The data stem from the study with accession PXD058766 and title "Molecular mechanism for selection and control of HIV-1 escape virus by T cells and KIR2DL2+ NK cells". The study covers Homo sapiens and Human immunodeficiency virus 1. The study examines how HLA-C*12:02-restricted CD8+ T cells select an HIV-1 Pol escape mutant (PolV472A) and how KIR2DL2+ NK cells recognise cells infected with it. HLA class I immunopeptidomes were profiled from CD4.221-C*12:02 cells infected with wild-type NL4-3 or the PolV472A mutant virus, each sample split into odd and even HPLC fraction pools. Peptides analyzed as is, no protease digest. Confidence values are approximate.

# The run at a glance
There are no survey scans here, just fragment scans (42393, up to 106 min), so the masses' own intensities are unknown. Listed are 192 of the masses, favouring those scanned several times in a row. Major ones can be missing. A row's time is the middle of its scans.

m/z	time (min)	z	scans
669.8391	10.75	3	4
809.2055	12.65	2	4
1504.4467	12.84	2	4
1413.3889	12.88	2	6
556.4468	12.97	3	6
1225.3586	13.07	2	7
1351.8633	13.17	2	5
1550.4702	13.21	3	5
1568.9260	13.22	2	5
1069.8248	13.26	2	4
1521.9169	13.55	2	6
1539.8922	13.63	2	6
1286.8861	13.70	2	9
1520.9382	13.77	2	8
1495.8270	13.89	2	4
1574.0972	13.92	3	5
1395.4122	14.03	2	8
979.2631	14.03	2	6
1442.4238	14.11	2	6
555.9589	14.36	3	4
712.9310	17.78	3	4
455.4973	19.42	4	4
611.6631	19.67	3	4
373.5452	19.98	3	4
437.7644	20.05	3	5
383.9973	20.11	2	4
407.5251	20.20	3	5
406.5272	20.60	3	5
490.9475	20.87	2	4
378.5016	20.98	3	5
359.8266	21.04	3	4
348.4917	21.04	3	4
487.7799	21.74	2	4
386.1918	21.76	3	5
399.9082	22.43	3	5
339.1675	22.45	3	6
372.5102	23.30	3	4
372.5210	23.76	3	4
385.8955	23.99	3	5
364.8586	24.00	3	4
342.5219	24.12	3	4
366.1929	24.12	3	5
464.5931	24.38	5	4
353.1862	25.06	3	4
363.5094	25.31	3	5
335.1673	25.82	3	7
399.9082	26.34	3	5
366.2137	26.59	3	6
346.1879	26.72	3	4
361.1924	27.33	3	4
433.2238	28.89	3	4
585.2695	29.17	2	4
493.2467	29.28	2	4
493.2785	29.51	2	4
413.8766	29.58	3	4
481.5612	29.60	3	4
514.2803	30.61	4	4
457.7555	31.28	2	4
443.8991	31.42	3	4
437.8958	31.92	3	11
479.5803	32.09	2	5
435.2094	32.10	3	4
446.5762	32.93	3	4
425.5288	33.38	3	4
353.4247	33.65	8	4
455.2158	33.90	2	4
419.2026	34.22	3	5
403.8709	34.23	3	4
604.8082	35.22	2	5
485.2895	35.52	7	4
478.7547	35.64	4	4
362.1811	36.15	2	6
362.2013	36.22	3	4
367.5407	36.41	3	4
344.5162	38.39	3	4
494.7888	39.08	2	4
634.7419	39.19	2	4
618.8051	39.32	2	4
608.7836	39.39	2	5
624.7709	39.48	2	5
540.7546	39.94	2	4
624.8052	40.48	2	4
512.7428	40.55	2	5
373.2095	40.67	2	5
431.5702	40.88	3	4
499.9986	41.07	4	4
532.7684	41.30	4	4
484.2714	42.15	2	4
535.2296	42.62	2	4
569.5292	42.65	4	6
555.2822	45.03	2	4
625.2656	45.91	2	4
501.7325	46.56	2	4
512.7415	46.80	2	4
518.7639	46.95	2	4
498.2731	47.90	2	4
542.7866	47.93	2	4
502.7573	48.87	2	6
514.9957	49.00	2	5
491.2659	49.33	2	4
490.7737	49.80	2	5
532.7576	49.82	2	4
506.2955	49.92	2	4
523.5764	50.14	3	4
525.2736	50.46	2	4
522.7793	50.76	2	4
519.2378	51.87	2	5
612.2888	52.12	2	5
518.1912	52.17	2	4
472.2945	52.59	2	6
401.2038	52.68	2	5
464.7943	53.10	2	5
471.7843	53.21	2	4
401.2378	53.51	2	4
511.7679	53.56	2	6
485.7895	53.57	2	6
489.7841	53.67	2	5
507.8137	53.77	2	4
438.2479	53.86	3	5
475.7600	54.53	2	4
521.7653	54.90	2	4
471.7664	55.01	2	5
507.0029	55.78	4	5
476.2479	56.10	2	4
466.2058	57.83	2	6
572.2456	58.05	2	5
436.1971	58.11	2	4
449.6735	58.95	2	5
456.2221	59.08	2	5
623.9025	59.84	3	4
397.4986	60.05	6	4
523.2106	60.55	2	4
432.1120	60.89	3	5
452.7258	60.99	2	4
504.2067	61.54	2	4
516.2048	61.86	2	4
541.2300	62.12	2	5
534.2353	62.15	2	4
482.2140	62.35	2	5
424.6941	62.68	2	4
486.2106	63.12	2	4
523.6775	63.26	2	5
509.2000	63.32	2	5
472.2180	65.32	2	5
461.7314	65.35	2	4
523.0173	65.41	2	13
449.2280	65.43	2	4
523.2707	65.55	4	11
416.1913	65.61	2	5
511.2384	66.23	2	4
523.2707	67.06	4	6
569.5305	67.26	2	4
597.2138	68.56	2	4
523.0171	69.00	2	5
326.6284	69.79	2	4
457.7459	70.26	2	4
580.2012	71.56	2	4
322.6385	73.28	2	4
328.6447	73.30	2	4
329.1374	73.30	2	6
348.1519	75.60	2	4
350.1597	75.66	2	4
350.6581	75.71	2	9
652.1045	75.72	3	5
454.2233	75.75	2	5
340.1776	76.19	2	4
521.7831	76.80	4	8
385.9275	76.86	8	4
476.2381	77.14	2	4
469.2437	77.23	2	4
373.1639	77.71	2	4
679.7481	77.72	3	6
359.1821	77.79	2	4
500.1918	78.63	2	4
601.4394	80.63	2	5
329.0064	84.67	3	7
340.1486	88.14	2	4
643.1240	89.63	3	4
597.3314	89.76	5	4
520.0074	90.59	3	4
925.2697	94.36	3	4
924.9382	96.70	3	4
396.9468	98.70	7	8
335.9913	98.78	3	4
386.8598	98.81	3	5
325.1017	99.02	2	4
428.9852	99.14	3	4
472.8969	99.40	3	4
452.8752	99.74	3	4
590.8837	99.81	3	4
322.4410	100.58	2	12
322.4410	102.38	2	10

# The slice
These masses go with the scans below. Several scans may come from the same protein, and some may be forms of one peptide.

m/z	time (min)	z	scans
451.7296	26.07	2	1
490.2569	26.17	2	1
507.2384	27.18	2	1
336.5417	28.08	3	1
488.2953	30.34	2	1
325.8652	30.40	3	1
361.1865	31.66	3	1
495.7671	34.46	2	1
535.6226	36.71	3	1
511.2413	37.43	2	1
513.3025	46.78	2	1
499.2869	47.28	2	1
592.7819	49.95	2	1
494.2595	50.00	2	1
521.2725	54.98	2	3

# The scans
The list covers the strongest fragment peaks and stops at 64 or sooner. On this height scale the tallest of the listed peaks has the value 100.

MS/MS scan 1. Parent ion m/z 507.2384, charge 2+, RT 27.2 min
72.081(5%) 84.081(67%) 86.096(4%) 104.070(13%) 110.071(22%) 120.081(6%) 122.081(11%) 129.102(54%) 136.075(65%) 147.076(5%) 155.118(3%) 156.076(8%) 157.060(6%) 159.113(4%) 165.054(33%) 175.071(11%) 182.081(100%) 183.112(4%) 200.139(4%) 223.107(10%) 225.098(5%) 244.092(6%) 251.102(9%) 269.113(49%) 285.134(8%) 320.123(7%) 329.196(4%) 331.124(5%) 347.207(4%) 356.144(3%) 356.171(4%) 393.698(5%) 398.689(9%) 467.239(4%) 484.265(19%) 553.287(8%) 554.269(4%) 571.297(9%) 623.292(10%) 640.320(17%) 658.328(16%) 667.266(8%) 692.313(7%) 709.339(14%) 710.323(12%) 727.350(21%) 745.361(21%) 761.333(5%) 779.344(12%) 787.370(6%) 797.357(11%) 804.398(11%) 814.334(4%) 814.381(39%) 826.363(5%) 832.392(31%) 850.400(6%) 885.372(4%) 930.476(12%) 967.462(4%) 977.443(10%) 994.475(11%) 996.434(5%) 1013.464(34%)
Marked peaks:
182.081 → y1
84.081 → immonium K-NH3
136.075 → immonium Y
269.113 → y2
814.381 → b8-H2O
1013.464 → precursor
832.392 → b8
110.071 → immonium H
727.350 → b7-H2O
745.361 → b7
484.265 → b4
640.320 → b6-H2O
658.328 → b6
804.398 → a8
175.071 → int. SS
571.297 → b5
251.102 → y2-H2O
285.134 → int. FH
667.266 → y6
553.287 → b5-H2O
120.081 → immonium F
157.060 → int. SS-H2O
225.098 → int. HS
147.076 → int. SS-CO
329.196 → b3-H2O
200.139 → b2
356.171 → int. AFH
554.269 → b5-NH3
467.239 → b4-NH3
885.372 → y8
183.112 → b2-NH3
814.334 → y7
347.207 → b3
356.144 → y3
Putative IDs:
* KAFHSSSSY - 99%
Source protein: Zinc finger protein 700 (ZNF700, Q9H0M5)

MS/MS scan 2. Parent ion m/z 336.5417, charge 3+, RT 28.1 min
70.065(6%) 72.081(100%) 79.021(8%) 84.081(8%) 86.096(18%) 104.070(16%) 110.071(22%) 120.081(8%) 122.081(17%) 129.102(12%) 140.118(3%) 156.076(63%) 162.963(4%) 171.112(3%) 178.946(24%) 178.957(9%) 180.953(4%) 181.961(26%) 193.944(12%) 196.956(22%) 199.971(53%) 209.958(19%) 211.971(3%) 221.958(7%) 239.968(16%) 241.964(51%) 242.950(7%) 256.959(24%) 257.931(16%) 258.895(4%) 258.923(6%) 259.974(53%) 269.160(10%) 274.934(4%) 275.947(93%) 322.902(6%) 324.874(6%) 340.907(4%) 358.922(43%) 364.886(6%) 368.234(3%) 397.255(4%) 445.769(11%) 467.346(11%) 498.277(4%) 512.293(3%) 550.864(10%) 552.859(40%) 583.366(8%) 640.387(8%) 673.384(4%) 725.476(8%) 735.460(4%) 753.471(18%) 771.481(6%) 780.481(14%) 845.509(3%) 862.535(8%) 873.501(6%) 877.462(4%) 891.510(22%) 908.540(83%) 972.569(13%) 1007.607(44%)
Marked peaks:
72.081 → immonium V
908.540 → y7
1007.607 → precursor
891.510 → y7-NH3
110.071 → immonium H
86.096 → immonium L/I
780.481 → y6
269.160 → y2
84.081 → immonium K-NH3
397.255 → y3
498.277 → b4
512.293 → int. QRNL
Putative IDs:
* VQRNLKHI - 40%
* VQRGGIKLH - 40%
* other - 20%
Different peptides fit this precursor.

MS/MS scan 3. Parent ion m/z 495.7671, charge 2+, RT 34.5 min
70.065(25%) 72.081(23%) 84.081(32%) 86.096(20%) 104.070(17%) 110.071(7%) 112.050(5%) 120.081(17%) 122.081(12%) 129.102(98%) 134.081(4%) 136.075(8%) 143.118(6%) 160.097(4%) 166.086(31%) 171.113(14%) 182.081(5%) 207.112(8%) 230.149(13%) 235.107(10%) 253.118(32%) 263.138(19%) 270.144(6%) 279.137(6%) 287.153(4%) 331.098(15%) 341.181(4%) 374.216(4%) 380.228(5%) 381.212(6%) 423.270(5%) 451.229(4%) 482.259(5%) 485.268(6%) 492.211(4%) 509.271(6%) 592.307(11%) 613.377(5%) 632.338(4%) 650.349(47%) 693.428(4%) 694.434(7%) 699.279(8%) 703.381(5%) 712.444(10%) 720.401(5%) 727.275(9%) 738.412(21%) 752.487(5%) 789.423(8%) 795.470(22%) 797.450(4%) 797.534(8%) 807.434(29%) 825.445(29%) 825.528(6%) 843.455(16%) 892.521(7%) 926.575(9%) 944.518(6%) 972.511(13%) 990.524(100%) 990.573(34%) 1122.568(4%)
Marked peaks:
990.524 → precursor
650.349 → y6
84.081 → immonium K-NH3
253.118 → y2
166.086 → y1
825.445 → b8
807.434 → b8-H2O
70.065 → immonium P
738.412 → b7
120.081 → immonium F
592.307 → b6-H2O
235.107 → y2-H2O
381.212 → y3
270.144 → int. PAT
509.271 → b5
485.268 → int. PATKS
482.259 → y4
720.401 → b7-H2O
797.450 → a8
341.181 → b3
632.338 → y6-H2O
Putative IDs:
* (pyro)-QTKPATKSF - 99%
Source protein: Axin-1 (AXIN1, O15169)

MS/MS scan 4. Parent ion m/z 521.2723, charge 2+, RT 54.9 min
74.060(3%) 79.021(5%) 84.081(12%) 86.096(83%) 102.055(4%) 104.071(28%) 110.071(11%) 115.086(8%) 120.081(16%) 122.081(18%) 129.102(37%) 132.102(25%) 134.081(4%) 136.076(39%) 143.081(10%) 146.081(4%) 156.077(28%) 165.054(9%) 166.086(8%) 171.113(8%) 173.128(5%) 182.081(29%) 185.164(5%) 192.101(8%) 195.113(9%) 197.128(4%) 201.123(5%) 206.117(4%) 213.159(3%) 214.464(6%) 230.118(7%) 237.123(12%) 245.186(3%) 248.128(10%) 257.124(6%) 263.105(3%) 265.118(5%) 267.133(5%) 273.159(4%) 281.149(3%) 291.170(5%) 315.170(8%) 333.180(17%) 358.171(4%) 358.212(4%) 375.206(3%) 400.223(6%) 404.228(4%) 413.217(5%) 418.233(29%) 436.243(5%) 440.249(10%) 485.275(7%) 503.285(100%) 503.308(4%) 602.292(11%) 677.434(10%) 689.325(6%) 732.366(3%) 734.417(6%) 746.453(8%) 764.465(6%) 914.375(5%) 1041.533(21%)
Marked peaks:
86.096 → immonium L/I
156.077 → y1
1041.533 → precursor
120.081 → immonium F
84.081 → immonium K-NH3
110.071 → immonium H
602.292 → y5
440.249 → b4
689.325 → y6
257.124 → y2
358.171 → y3
197.128 → a2
74.060 → immonium T
Putative IDs:
* (pyro)-QIKSPFTTH - 98%
Source protein: Homeodomain-interacting protein kinase 1 (HIPK1, Q86Z02)

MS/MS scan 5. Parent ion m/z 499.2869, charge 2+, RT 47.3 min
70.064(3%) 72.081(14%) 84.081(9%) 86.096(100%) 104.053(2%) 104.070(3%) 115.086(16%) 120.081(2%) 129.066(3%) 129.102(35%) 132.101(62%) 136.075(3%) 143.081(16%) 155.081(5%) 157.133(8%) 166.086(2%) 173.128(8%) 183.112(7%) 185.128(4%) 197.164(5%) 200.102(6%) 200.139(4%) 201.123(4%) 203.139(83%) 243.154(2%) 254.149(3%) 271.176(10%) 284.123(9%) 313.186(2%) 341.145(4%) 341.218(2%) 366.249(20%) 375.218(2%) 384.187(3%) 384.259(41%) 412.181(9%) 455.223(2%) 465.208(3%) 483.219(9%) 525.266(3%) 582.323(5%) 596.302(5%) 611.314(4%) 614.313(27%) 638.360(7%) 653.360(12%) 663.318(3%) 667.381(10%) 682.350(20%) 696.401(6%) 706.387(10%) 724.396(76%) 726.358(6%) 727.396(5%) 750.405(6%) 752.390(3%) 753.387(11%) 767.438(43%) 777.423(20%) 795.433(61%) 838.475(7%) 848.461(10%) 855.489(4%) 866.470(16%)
Marked peaks:
86.096 → immonium L/I
203.139 → y2
724.396 → b8
132.101 → y1
795.433 → b9
767.438 → a9
384.259 → b4
614.313 → y7
777.423 → b9-H2O
366.249 → b4-H2O
143.081 → b2
115.086 → a2
866.470 → b10
848.461 → b10-H2O
667.381 → b7
706.387 → b8-H2O
271.176 → b3
284.123 → int. PGE
84.081 → immonium K-NH3
412.181 → int. PGEGA
483.219 → int. PGEGAA
838.475 → a10
200.102 → int. GAA
696.401 → a8
727.396 → y8
596.302 → y7-H2O
155.081 → int. PG
341.145 → int. PGEG
855.489 → y9
185.128 → y2-H2O
200.139 → int. AK
70.064 → immonium P
129.066 → int. GA
254.149 → b3-NH3
313.186 → y4-H2O
Putative IDs:
* AAKLPGEGAAL - 99%
Source protein: Phosphoribosylformylglycinamidine synthase (PFAS, O15067)

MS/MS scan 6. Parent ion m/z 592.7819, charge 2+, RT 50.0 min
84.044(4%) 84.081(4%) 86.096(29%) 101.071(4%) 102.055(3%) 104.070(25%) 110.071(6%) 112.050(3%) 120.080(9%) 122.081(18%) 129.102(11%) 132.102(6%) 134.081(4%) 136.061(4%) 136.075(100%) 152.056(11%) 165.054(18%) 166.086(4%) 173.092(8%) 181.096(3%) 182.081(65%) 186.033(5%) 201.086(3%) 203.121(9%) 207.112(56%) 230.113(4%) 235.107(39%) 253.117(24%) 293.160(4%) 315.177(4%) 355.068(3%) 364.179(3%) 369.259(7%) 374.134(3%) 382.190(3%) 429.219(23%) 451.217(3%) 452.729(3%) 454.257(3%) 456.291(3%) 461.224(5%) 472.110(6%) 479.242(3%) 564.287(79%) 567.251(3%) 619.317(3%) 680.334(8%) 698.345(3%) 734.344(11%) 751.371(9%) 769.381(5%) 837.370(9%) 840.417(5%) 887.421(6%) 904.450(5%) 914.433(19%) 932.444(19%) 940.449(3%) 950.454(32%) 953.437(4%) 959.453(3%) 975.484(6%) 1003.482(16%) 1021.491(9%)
Marked peaks:
136.075 → immonium Y
182.081 → y1
207.112 → a2
235.107 → b2
950.454 → y8
86.096 → immonium L/I
253.117 → y2
914.433 → b8-H2O
932.444 → b8
1003.482 → b9
734.344 → b6
837.370 → y7
1021.491 → y9
173.092 → int. TA
975.484 → a9
904.450 → a8
619.317 → b5
451.217 → y4
Putative IDs:
* YALDRDPTAY - 99%
Source protein: 12S rRNA N(4)-cytidine methyltransferase METTL15 (METTL15, A6NJ78) (or a close relative)

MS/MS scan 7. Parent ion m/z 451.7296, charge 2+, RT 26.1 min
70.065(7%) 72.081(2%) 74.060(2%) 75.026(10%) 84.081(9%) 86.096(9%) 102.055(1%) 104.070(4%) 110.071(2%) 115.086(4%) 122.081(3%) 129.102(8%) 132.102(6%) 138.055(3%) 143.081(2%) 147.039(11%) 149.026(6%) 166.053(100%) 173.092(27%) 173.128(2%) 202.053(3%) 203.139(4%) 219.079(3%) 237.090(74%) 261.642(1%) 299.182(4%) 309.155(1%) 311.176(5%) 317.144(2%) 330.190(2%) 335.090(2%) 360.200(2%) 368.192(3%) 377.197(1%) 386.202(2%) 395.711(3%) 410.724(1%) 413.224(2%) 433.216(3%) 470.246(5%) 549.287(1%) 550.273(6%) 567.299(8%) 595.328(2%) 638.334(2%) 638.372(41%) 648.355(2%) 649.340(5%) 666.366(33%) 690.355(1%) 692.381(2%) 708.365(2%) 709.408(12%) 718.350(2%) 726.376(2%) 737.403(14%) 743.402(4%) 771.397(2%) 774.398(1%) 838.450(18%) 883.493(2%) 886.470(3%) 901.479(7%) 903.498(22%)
Marked peaks:
166.053 → y1
237.090 → y2
638.372 → a7
666.366 → b7
173.092 → y2-CH4SO
737.403 → b8
709.408 → a8
567.299 → b6
70.065 → immonium P
550.273 → b6-NH3
470.246 → b5
649.340 → b7-NH3
115.086 → a2
299.182 → b3
219.079 → y2-H2O
368.192 → int. NGPV
648.355 → b7-H2O
413.224 → b4
72.081 → immonium V
143.081 → b2
360.200 → b8-H2O^2
102.055 → y1-CH4SO
549.287 → b6-H2O
Putative IDs:
* AARNGPVAM(ox) - 99%
Source protein: Mitochondrial import inner membrane translocase subunit Tim17-A (TIMM17A, Q99595)

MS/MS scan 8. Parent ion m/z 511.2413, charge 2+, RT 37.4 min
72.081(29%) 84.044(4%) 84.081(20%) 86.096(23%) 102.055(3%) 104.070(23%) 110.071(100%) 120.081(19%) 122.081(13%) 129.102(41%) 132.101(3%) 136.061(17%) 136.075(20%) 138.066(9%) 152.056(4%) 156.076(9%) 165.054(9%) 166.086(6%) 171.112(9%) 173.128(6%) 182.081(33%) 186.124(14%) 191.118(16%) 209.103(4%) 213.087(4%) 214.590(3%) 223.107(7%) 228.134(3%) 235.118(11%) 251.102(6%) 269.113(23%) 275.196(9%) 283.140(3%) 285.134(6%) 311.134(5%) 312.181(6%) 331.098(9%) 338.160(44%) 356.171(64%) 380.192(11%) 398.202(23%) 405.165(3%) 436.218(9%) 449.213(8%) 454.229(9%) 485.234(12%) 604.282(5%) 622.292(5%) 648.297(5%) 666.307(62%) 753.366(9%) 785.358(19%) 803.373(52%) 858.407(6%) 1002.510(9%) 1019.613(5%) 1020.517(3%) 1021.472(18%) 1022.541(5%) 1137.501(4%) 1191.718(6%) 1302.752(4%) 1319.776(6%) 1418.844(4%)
Marked peaks:
110.071 → immonium H
356.171 → b3
666.307 → y6
803.373 → y7
338.160 → b3-H2O
182.081 → y1
398.202 → int. PDGK
269.113 → y2
136.075 → immonium Y
84.081 → immonium K-NH3
120.081 → immonium F
785.358 → y7-H2O
1021.472 → precursor
191.118 → a2
186.124 → int. GK
485.234 → int. PDGKS
235.118 → int. HP
436.218 → y4-H2O
753.366 → b7
454.229 → y4
251.102 → y2-H2O
285.134 → y5^2
648.297 → y6-H2O
213.087 → int. PD
Putative IDs:
* AFHPDGKSY - 99%
Source protein: Eukaryotic translation initiation factor 3 subunit I (EIF3I, Q13347)

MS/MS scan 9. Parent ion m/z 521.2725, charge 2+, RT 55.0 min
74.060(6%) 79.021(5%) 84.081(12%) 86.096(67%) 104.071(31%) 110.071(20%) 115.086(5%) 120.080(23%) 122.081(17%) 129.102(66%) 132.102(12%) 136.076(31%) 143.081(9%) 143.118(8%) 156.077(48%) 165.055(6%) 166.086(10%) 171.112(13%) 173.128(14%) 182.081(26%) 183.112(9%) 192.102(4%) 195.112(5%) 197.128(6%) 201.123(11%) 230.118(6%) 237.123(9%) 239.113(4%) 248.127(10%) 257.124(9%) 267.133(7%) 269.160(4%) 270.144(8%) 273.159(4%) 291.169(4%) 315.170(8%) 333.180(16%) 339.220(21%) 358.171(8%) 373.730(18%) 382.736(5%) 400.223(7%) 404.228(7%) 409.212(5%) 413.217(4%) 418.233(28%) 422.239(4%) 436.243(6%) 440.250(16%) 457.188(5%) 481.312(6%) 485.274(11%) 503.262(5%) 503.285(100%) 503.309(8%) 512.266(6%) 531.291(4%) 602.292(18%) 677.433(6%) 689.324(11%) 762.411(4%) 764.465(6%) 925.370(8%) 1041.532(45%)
The same precursor as scan 4 and at about the same time. The peaks in common include scan 4's b4, y1, y2, y3, y5 and y6.
Marked peaks:
86.096 → immonium L/I
156.077 → y1
1041.532 → precursor
120.080 → immonium F
110.071 → immonium H
602.292 → y5
440.250 → b4
84.081 → immonium K-NH3
689.324 → y6
257.124 → y2
358.171 → y3
197.128 → a2
512.266 → precursor-H2O^2
74.060 → immonium T
409.212 → y7^2
422.239 → b4-H2O
239.113 → y2-H2O
Putative IDs:
* (pyro)-QIKSPFTTH - 99%
Source protein: Homeodomain-interacting protein kinase 1 (HIPK1, Q86Z02)

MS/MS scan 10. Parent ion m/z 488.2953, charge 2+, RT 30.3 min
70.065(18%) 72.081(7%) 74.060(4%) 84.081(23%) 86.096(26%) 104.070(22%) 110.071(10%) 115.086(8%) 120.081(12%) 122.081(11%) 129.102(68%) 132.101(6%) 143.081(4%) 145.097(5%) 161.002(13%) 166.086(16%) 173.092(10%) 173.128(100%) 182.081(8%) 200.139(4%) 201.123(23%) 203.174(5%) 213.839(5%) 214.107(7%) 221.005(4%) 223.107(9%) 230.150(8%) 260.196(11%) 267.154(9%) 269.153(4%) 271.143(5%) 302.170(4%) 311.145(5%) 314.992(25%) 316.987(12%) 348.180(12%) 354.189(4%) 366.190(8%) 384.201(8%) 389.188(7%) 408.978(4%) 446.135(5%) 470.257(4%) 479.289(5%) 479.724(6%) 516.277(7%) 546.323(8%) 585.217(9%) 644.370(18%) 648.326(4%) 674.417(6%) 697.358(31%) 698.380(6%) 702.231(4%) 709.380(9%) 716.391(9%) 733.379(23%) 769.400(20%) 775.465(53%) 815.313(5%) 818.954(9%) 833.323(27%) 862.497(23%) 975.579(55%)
Marked peaks:
173.128 → a2
975.579 → precursor
775.465 → y7
86.096 → immonium L/I
201.123 → b2
84.081 → immonium K-NH3
260.196 → y2
716.391 → b7
546.323 → y5
132.101 → y1
698.380 → b7-H2O
674.417 → y6
479.289 → precursor-H2O^2
74.060 → immonium T
302.170 → b3
Putative IDs:
* SITKNTAKL - 90%
* TVTKAQSLK - 10%
Different peptides fit this precursor.
Source protein: Endothelial differentiation-related factor 1 (EDF1, O60869)

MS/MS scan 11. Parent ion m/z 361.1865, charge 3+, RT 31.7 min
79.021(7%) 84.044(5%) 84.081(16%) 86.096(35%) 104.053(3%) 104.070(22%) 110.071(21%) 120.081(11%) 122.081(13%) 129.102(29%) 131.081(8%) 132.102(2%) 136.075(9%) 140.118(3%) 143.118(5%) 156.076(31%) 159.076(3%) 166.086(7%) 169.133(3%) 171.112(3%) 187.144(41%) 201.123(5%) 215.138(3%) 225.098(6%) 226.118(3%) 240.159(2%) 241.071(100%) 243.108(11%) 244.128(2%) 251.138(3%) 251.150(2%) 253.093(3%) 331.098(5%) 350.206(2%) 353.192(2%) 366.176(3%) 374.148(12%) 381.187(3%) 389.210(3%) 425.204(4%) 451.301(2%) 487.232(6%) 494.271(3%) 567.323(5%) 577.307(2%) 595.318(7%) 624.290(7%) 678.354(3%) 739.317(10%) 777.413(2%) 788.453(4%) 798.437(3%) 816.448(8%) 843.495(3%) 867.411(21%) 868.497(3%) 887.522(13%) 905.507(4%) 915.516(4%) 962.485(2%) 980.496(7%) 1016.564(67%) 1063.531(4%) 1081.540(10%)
Marked peaks:
187.144 → a2
86.096 → immonium L/I
156.076 → y1
867.411 → y7
110.071 → immonium H
84.081 → immonium K-NH3
374.148 → y3
243.108 → y2
739.317 → y6
1081.540 → precursor
980.496 → y8
595.318 → b5
624.290 → y5
225.098 → y2-H2O
487.232 → y4
567.323 → a5
425.204 → y7-H2O^2
366.176 → int. DHI
494.271 → int. LKDH
215.138 → b2
381.187 → int. KDH
104.053 → immonium M
962.485 → y8-H2O
577.307 → b5-H2O
Putative IDs:
* TLKDHIMSH - 99%
Source protein: tRNA:m(4)X modification enzyme TRM13 homolog (TRMT13, Q9NUP7)

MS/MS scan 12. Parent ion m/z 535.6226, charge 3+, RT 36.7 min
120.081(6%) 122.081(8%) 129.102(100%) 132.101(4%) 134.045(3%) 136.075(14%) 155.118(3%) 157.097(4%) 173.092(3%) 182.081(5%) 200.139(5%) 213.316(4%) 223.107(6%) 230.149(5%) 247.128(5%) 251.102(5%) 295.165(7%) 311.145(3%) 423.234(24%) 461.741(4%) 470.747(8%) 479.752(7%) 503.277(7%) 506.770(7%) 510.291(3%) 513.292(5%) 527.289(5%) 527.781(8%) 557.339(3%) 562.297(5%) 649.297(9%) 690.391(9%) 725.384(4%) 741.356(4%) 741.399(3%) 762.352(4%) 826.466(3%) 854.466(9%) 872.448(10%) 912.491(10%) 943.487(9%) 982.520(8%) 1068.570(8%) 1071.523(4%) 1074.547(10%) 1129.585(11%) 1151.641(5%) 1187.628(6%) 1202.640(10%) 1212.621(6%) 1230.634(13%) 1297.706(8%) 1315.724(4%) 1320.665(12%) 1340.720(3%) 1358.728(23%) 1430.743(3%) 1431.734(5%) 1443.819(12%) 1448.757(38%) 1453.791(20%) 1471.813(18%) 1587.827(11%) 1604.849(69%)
Marked peaks:
129.102 → a2
1604.849 → precursor
1448.757 → y11
1358.728 → b11
1453.791 → b12-H2O
1471.813 → b12
1230.634 → b10
1320.665 → y10
1443.819 → a12
1129.585 → b9
1202.640 → a10
854.466 → b7
982.520 → b8
120.081 → immonium F
1212.621 → b10-H2O
1431.734 → y11-NH3
230.149 → int. TK
247.128 → y2
157.097 → b2
1340.720 → b11-H2O
1430.743 → y11-H2O
826.466 → a7
134.045 → y1
Putative IDs:
* GVKFREHQFTKID - 99%
Source protein: Ephrin type-A receptor 3 (EPHA3, P29320)

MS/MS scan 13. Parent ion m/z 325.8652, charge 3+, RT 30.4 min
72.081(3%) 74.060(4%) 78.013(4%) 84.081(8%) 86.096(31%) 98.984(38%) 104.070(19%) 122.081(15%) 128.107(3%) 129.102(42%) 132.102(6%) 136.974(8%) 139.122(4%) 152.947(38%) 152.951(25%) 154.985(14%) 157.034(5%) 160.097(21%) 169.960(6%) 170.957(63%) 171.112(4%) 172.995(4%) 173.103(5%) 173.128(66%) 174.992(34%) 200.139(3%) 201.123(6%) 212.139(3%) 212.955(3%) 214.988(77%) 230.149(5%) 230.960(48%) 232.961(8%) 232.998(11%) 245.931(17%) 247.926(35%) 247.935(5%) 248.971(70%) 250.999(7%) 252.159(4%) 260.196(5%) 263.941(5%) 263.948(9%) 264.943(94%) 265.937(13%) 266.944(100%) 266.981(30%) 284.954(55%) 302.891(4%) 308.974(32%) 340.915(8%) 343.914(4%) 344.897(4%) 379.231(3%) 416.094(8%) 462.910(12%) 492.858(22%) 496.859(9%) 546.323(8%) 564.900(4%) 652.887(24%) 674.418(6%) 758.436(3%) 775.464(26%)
The same neutral mass as scan 10, at another charge and at about the same time. The peaks in common include scan 10's b2, y1, y2, y5, y6 and y7.
Marked peaks:
173.128 → a2
86.096 → immonium L/I
775.464 → y7
546.323 → y5
84.081 → immonium K-NH3
132.102 → y1
201.123 → b2
674.418 → y6
260.196 → y2
74.060 → immonium T
758.436 → y7-NH3
379.231 → y7-H2O^2
Putative IDs:
* SITKNTAKL - 90%
Source protein: Endothelial differentiation-related factor 1 (EDF1, O60869)

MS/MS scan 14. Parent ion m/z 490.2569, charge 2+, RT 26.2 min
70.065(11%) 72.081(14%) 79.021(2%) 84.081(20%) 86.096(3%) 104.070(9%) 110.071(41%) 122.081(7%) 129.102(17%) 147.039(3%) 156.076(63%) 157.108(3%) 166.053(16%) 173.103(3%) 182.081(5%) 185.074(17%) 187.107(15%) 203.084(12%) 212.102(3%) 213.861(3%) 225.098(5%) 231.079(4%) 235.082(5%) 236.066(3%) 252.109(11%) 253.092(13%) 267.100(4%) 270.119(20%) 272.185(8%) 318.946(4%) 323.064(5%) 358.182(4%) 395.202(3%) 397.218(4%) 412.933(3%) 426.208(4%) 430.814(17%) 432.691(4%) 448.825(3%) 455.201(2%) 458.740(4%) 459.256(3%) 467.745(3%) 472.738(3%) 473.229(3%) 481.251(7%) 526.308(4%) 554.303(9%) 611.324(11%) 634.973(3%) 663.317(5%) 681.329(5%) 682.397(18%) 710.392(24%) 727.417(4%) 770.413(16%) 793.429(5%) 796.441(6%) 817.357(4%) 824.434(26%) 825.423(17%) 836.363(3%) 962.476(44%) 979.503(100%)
Marked peaks:
979.503 → precursor
156.076 → y1
110.071 → immonium H
824.434 → b8
710.392 → b7
270.119 → y2
682.397 → a7
72.081 → immonium V
253.092 → y2-NH3
252.109 → y2-H2O
70.065 → immonium P
611.324 → b6
554.303 → b5
481.251 → precursor-H2O^2
796.441 → a8
358.182 → b3
426.208 → y4
526.308 → a5
Putative IDs:
* RNSPVGVNH - 99%
Source protein: Mitochondrial import inner membrane translocase subunit Tim17-A (TIMM17A, Q99595)

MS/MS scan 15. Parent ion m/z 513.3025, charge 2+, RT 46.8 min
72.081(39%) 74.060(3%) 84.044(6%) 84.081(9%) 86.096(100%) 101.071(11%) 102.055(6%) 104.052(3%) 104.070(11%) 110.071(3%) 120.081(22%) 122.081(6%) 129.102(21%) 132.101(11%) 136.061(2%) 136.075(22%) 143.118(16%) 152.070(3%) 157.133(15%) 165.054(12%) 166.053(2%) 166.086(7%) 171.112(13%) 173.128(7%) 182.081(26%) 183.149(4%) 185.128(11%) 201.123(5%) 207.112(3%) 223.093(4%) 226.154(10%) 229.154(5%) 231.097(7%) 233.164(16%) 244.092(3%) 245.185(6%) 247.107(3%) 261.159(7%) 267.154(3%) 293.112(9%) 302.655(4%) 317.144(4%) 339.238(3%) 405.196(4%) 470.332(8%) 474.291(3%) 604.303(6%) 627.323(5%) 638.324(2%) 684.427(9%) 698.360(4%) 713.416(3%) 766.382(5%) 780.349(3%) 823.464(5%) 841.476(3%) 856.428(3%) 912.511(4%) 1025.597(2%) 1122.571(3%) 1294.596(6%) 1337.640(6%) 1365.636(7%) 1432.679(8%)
Marked peaks:
86.096 → immonium L/I
157.133 → a2
185.128 → b2
101.071 → immonium Q
132.101 → y1
84.081 → immonium K-NH3
470.332 → y4
84.044 → immonium Q-NH3
245.185 → y2
823.464 → y7-H2O
912.511 → y8
713.416 → y6
841.476 → y7
339.238 → int. PKI
1025.597 → precursor
Putative IDs:
* IAQDQPKIL - 99%
Source protein: Protein FAM78A (FAM78A, Q5JUQ0)

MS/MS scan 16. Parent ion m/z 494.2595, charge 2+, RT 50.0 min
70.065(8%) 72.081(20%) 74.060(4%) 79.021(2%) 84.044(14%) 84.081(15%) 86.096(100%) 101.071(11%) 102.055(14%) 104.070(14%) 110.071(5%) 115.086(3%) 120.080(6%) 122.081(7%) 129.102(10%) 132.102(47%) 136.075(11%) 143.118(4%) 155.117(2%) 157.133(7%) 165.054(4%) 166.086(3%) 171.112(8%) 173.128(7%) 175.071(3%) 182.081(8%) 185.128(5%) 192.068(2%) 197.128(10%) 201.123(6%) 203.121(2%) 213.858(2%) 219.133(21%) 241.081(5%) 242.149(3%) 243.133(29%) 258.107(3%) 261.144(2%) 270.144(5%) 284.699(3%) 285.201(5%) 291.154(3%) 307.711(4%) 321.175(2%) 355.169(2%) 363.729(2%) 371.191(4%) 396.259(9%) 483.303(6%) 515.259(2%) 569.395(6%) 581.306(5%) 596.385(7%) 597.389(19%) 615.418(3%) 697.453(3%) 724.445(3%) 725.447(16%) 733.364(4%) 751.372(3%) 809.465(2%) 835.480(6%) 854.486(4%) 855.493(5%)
Marked peaks:
86.096 → immonium L/I
132.102 → y1
219.133 → y2
84.081 → immonium K-NH3
136.075 → immonium Y
201.123 → y2-H2O
120.080 → immonium F
581.306 → b5
74.060 → immonium T
291.154 → b5^2
751.372 → b7-H2O
Putative IDs:
* KAFAYTSSL - 85%
* other - 15%
Source protein: Zinc finger protein 700 (ZNF700, Q9H0M5)

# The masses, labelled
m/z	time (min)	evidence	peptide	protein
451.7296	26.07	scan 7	AARNGPVAM(ox)	TIMM17A
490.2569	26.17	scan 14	RNSPVGVNH	TIMM17A
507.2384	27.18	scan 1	KAFHSSSSY	ZNF700
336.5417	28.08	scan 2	VQRNLKHI (only a guess)	-
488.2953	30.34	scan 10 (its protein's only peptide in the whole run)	SITKNTAKL	EDF1 (rests on one peptide)
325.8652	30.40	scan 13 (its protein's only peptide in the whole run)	SITKNTAKL	EDF1 (rests on one peptide)
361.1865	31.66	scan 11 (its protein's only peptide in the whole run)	TLKDHIMSH	TRMT13 (rests on one peptide)
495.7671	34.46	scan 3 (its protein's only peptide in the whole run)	(pyro)-QTKPATKSF	AXIN1 (rests on one peptide)
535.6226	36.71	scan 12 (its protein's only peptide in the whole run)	GVKFREHQFTKID	EPHA3 (rests on one peptide)
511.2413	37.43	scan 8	AFHPDGKSY	EIF3I
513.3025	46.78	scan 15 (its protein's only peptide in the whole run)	IAQDQPKIL	FAM78A (rests on one peptide)
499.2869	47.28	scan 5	AAKLPGEGAAL	PFAS
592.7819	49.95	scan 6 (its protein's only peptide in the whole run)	YALDRDPTAY	METTL15 (or a close relative) (rests on one peptide)
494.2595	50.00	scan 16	KAFAYTSSL	ZNF700
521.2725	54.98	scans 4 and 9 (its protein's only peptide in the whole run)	(pyro)-QIKSPFTTH	HIPK1 (rests on one peptide)

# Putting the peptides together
- Scans 1 and 16: 2 peptides of Zinc finger protein 700 (ZNF700, Q9H0M5). These scans cover residues 285-293 and 313-321 of its 742 residues.
- Scans 7 and 14: 2 peptides of Mitochondrial import inner membrane translocase subunit Tim17-A (TIMM17A, Q99595). These scans cover residues 38-46 and 104-112 of its 171 residues.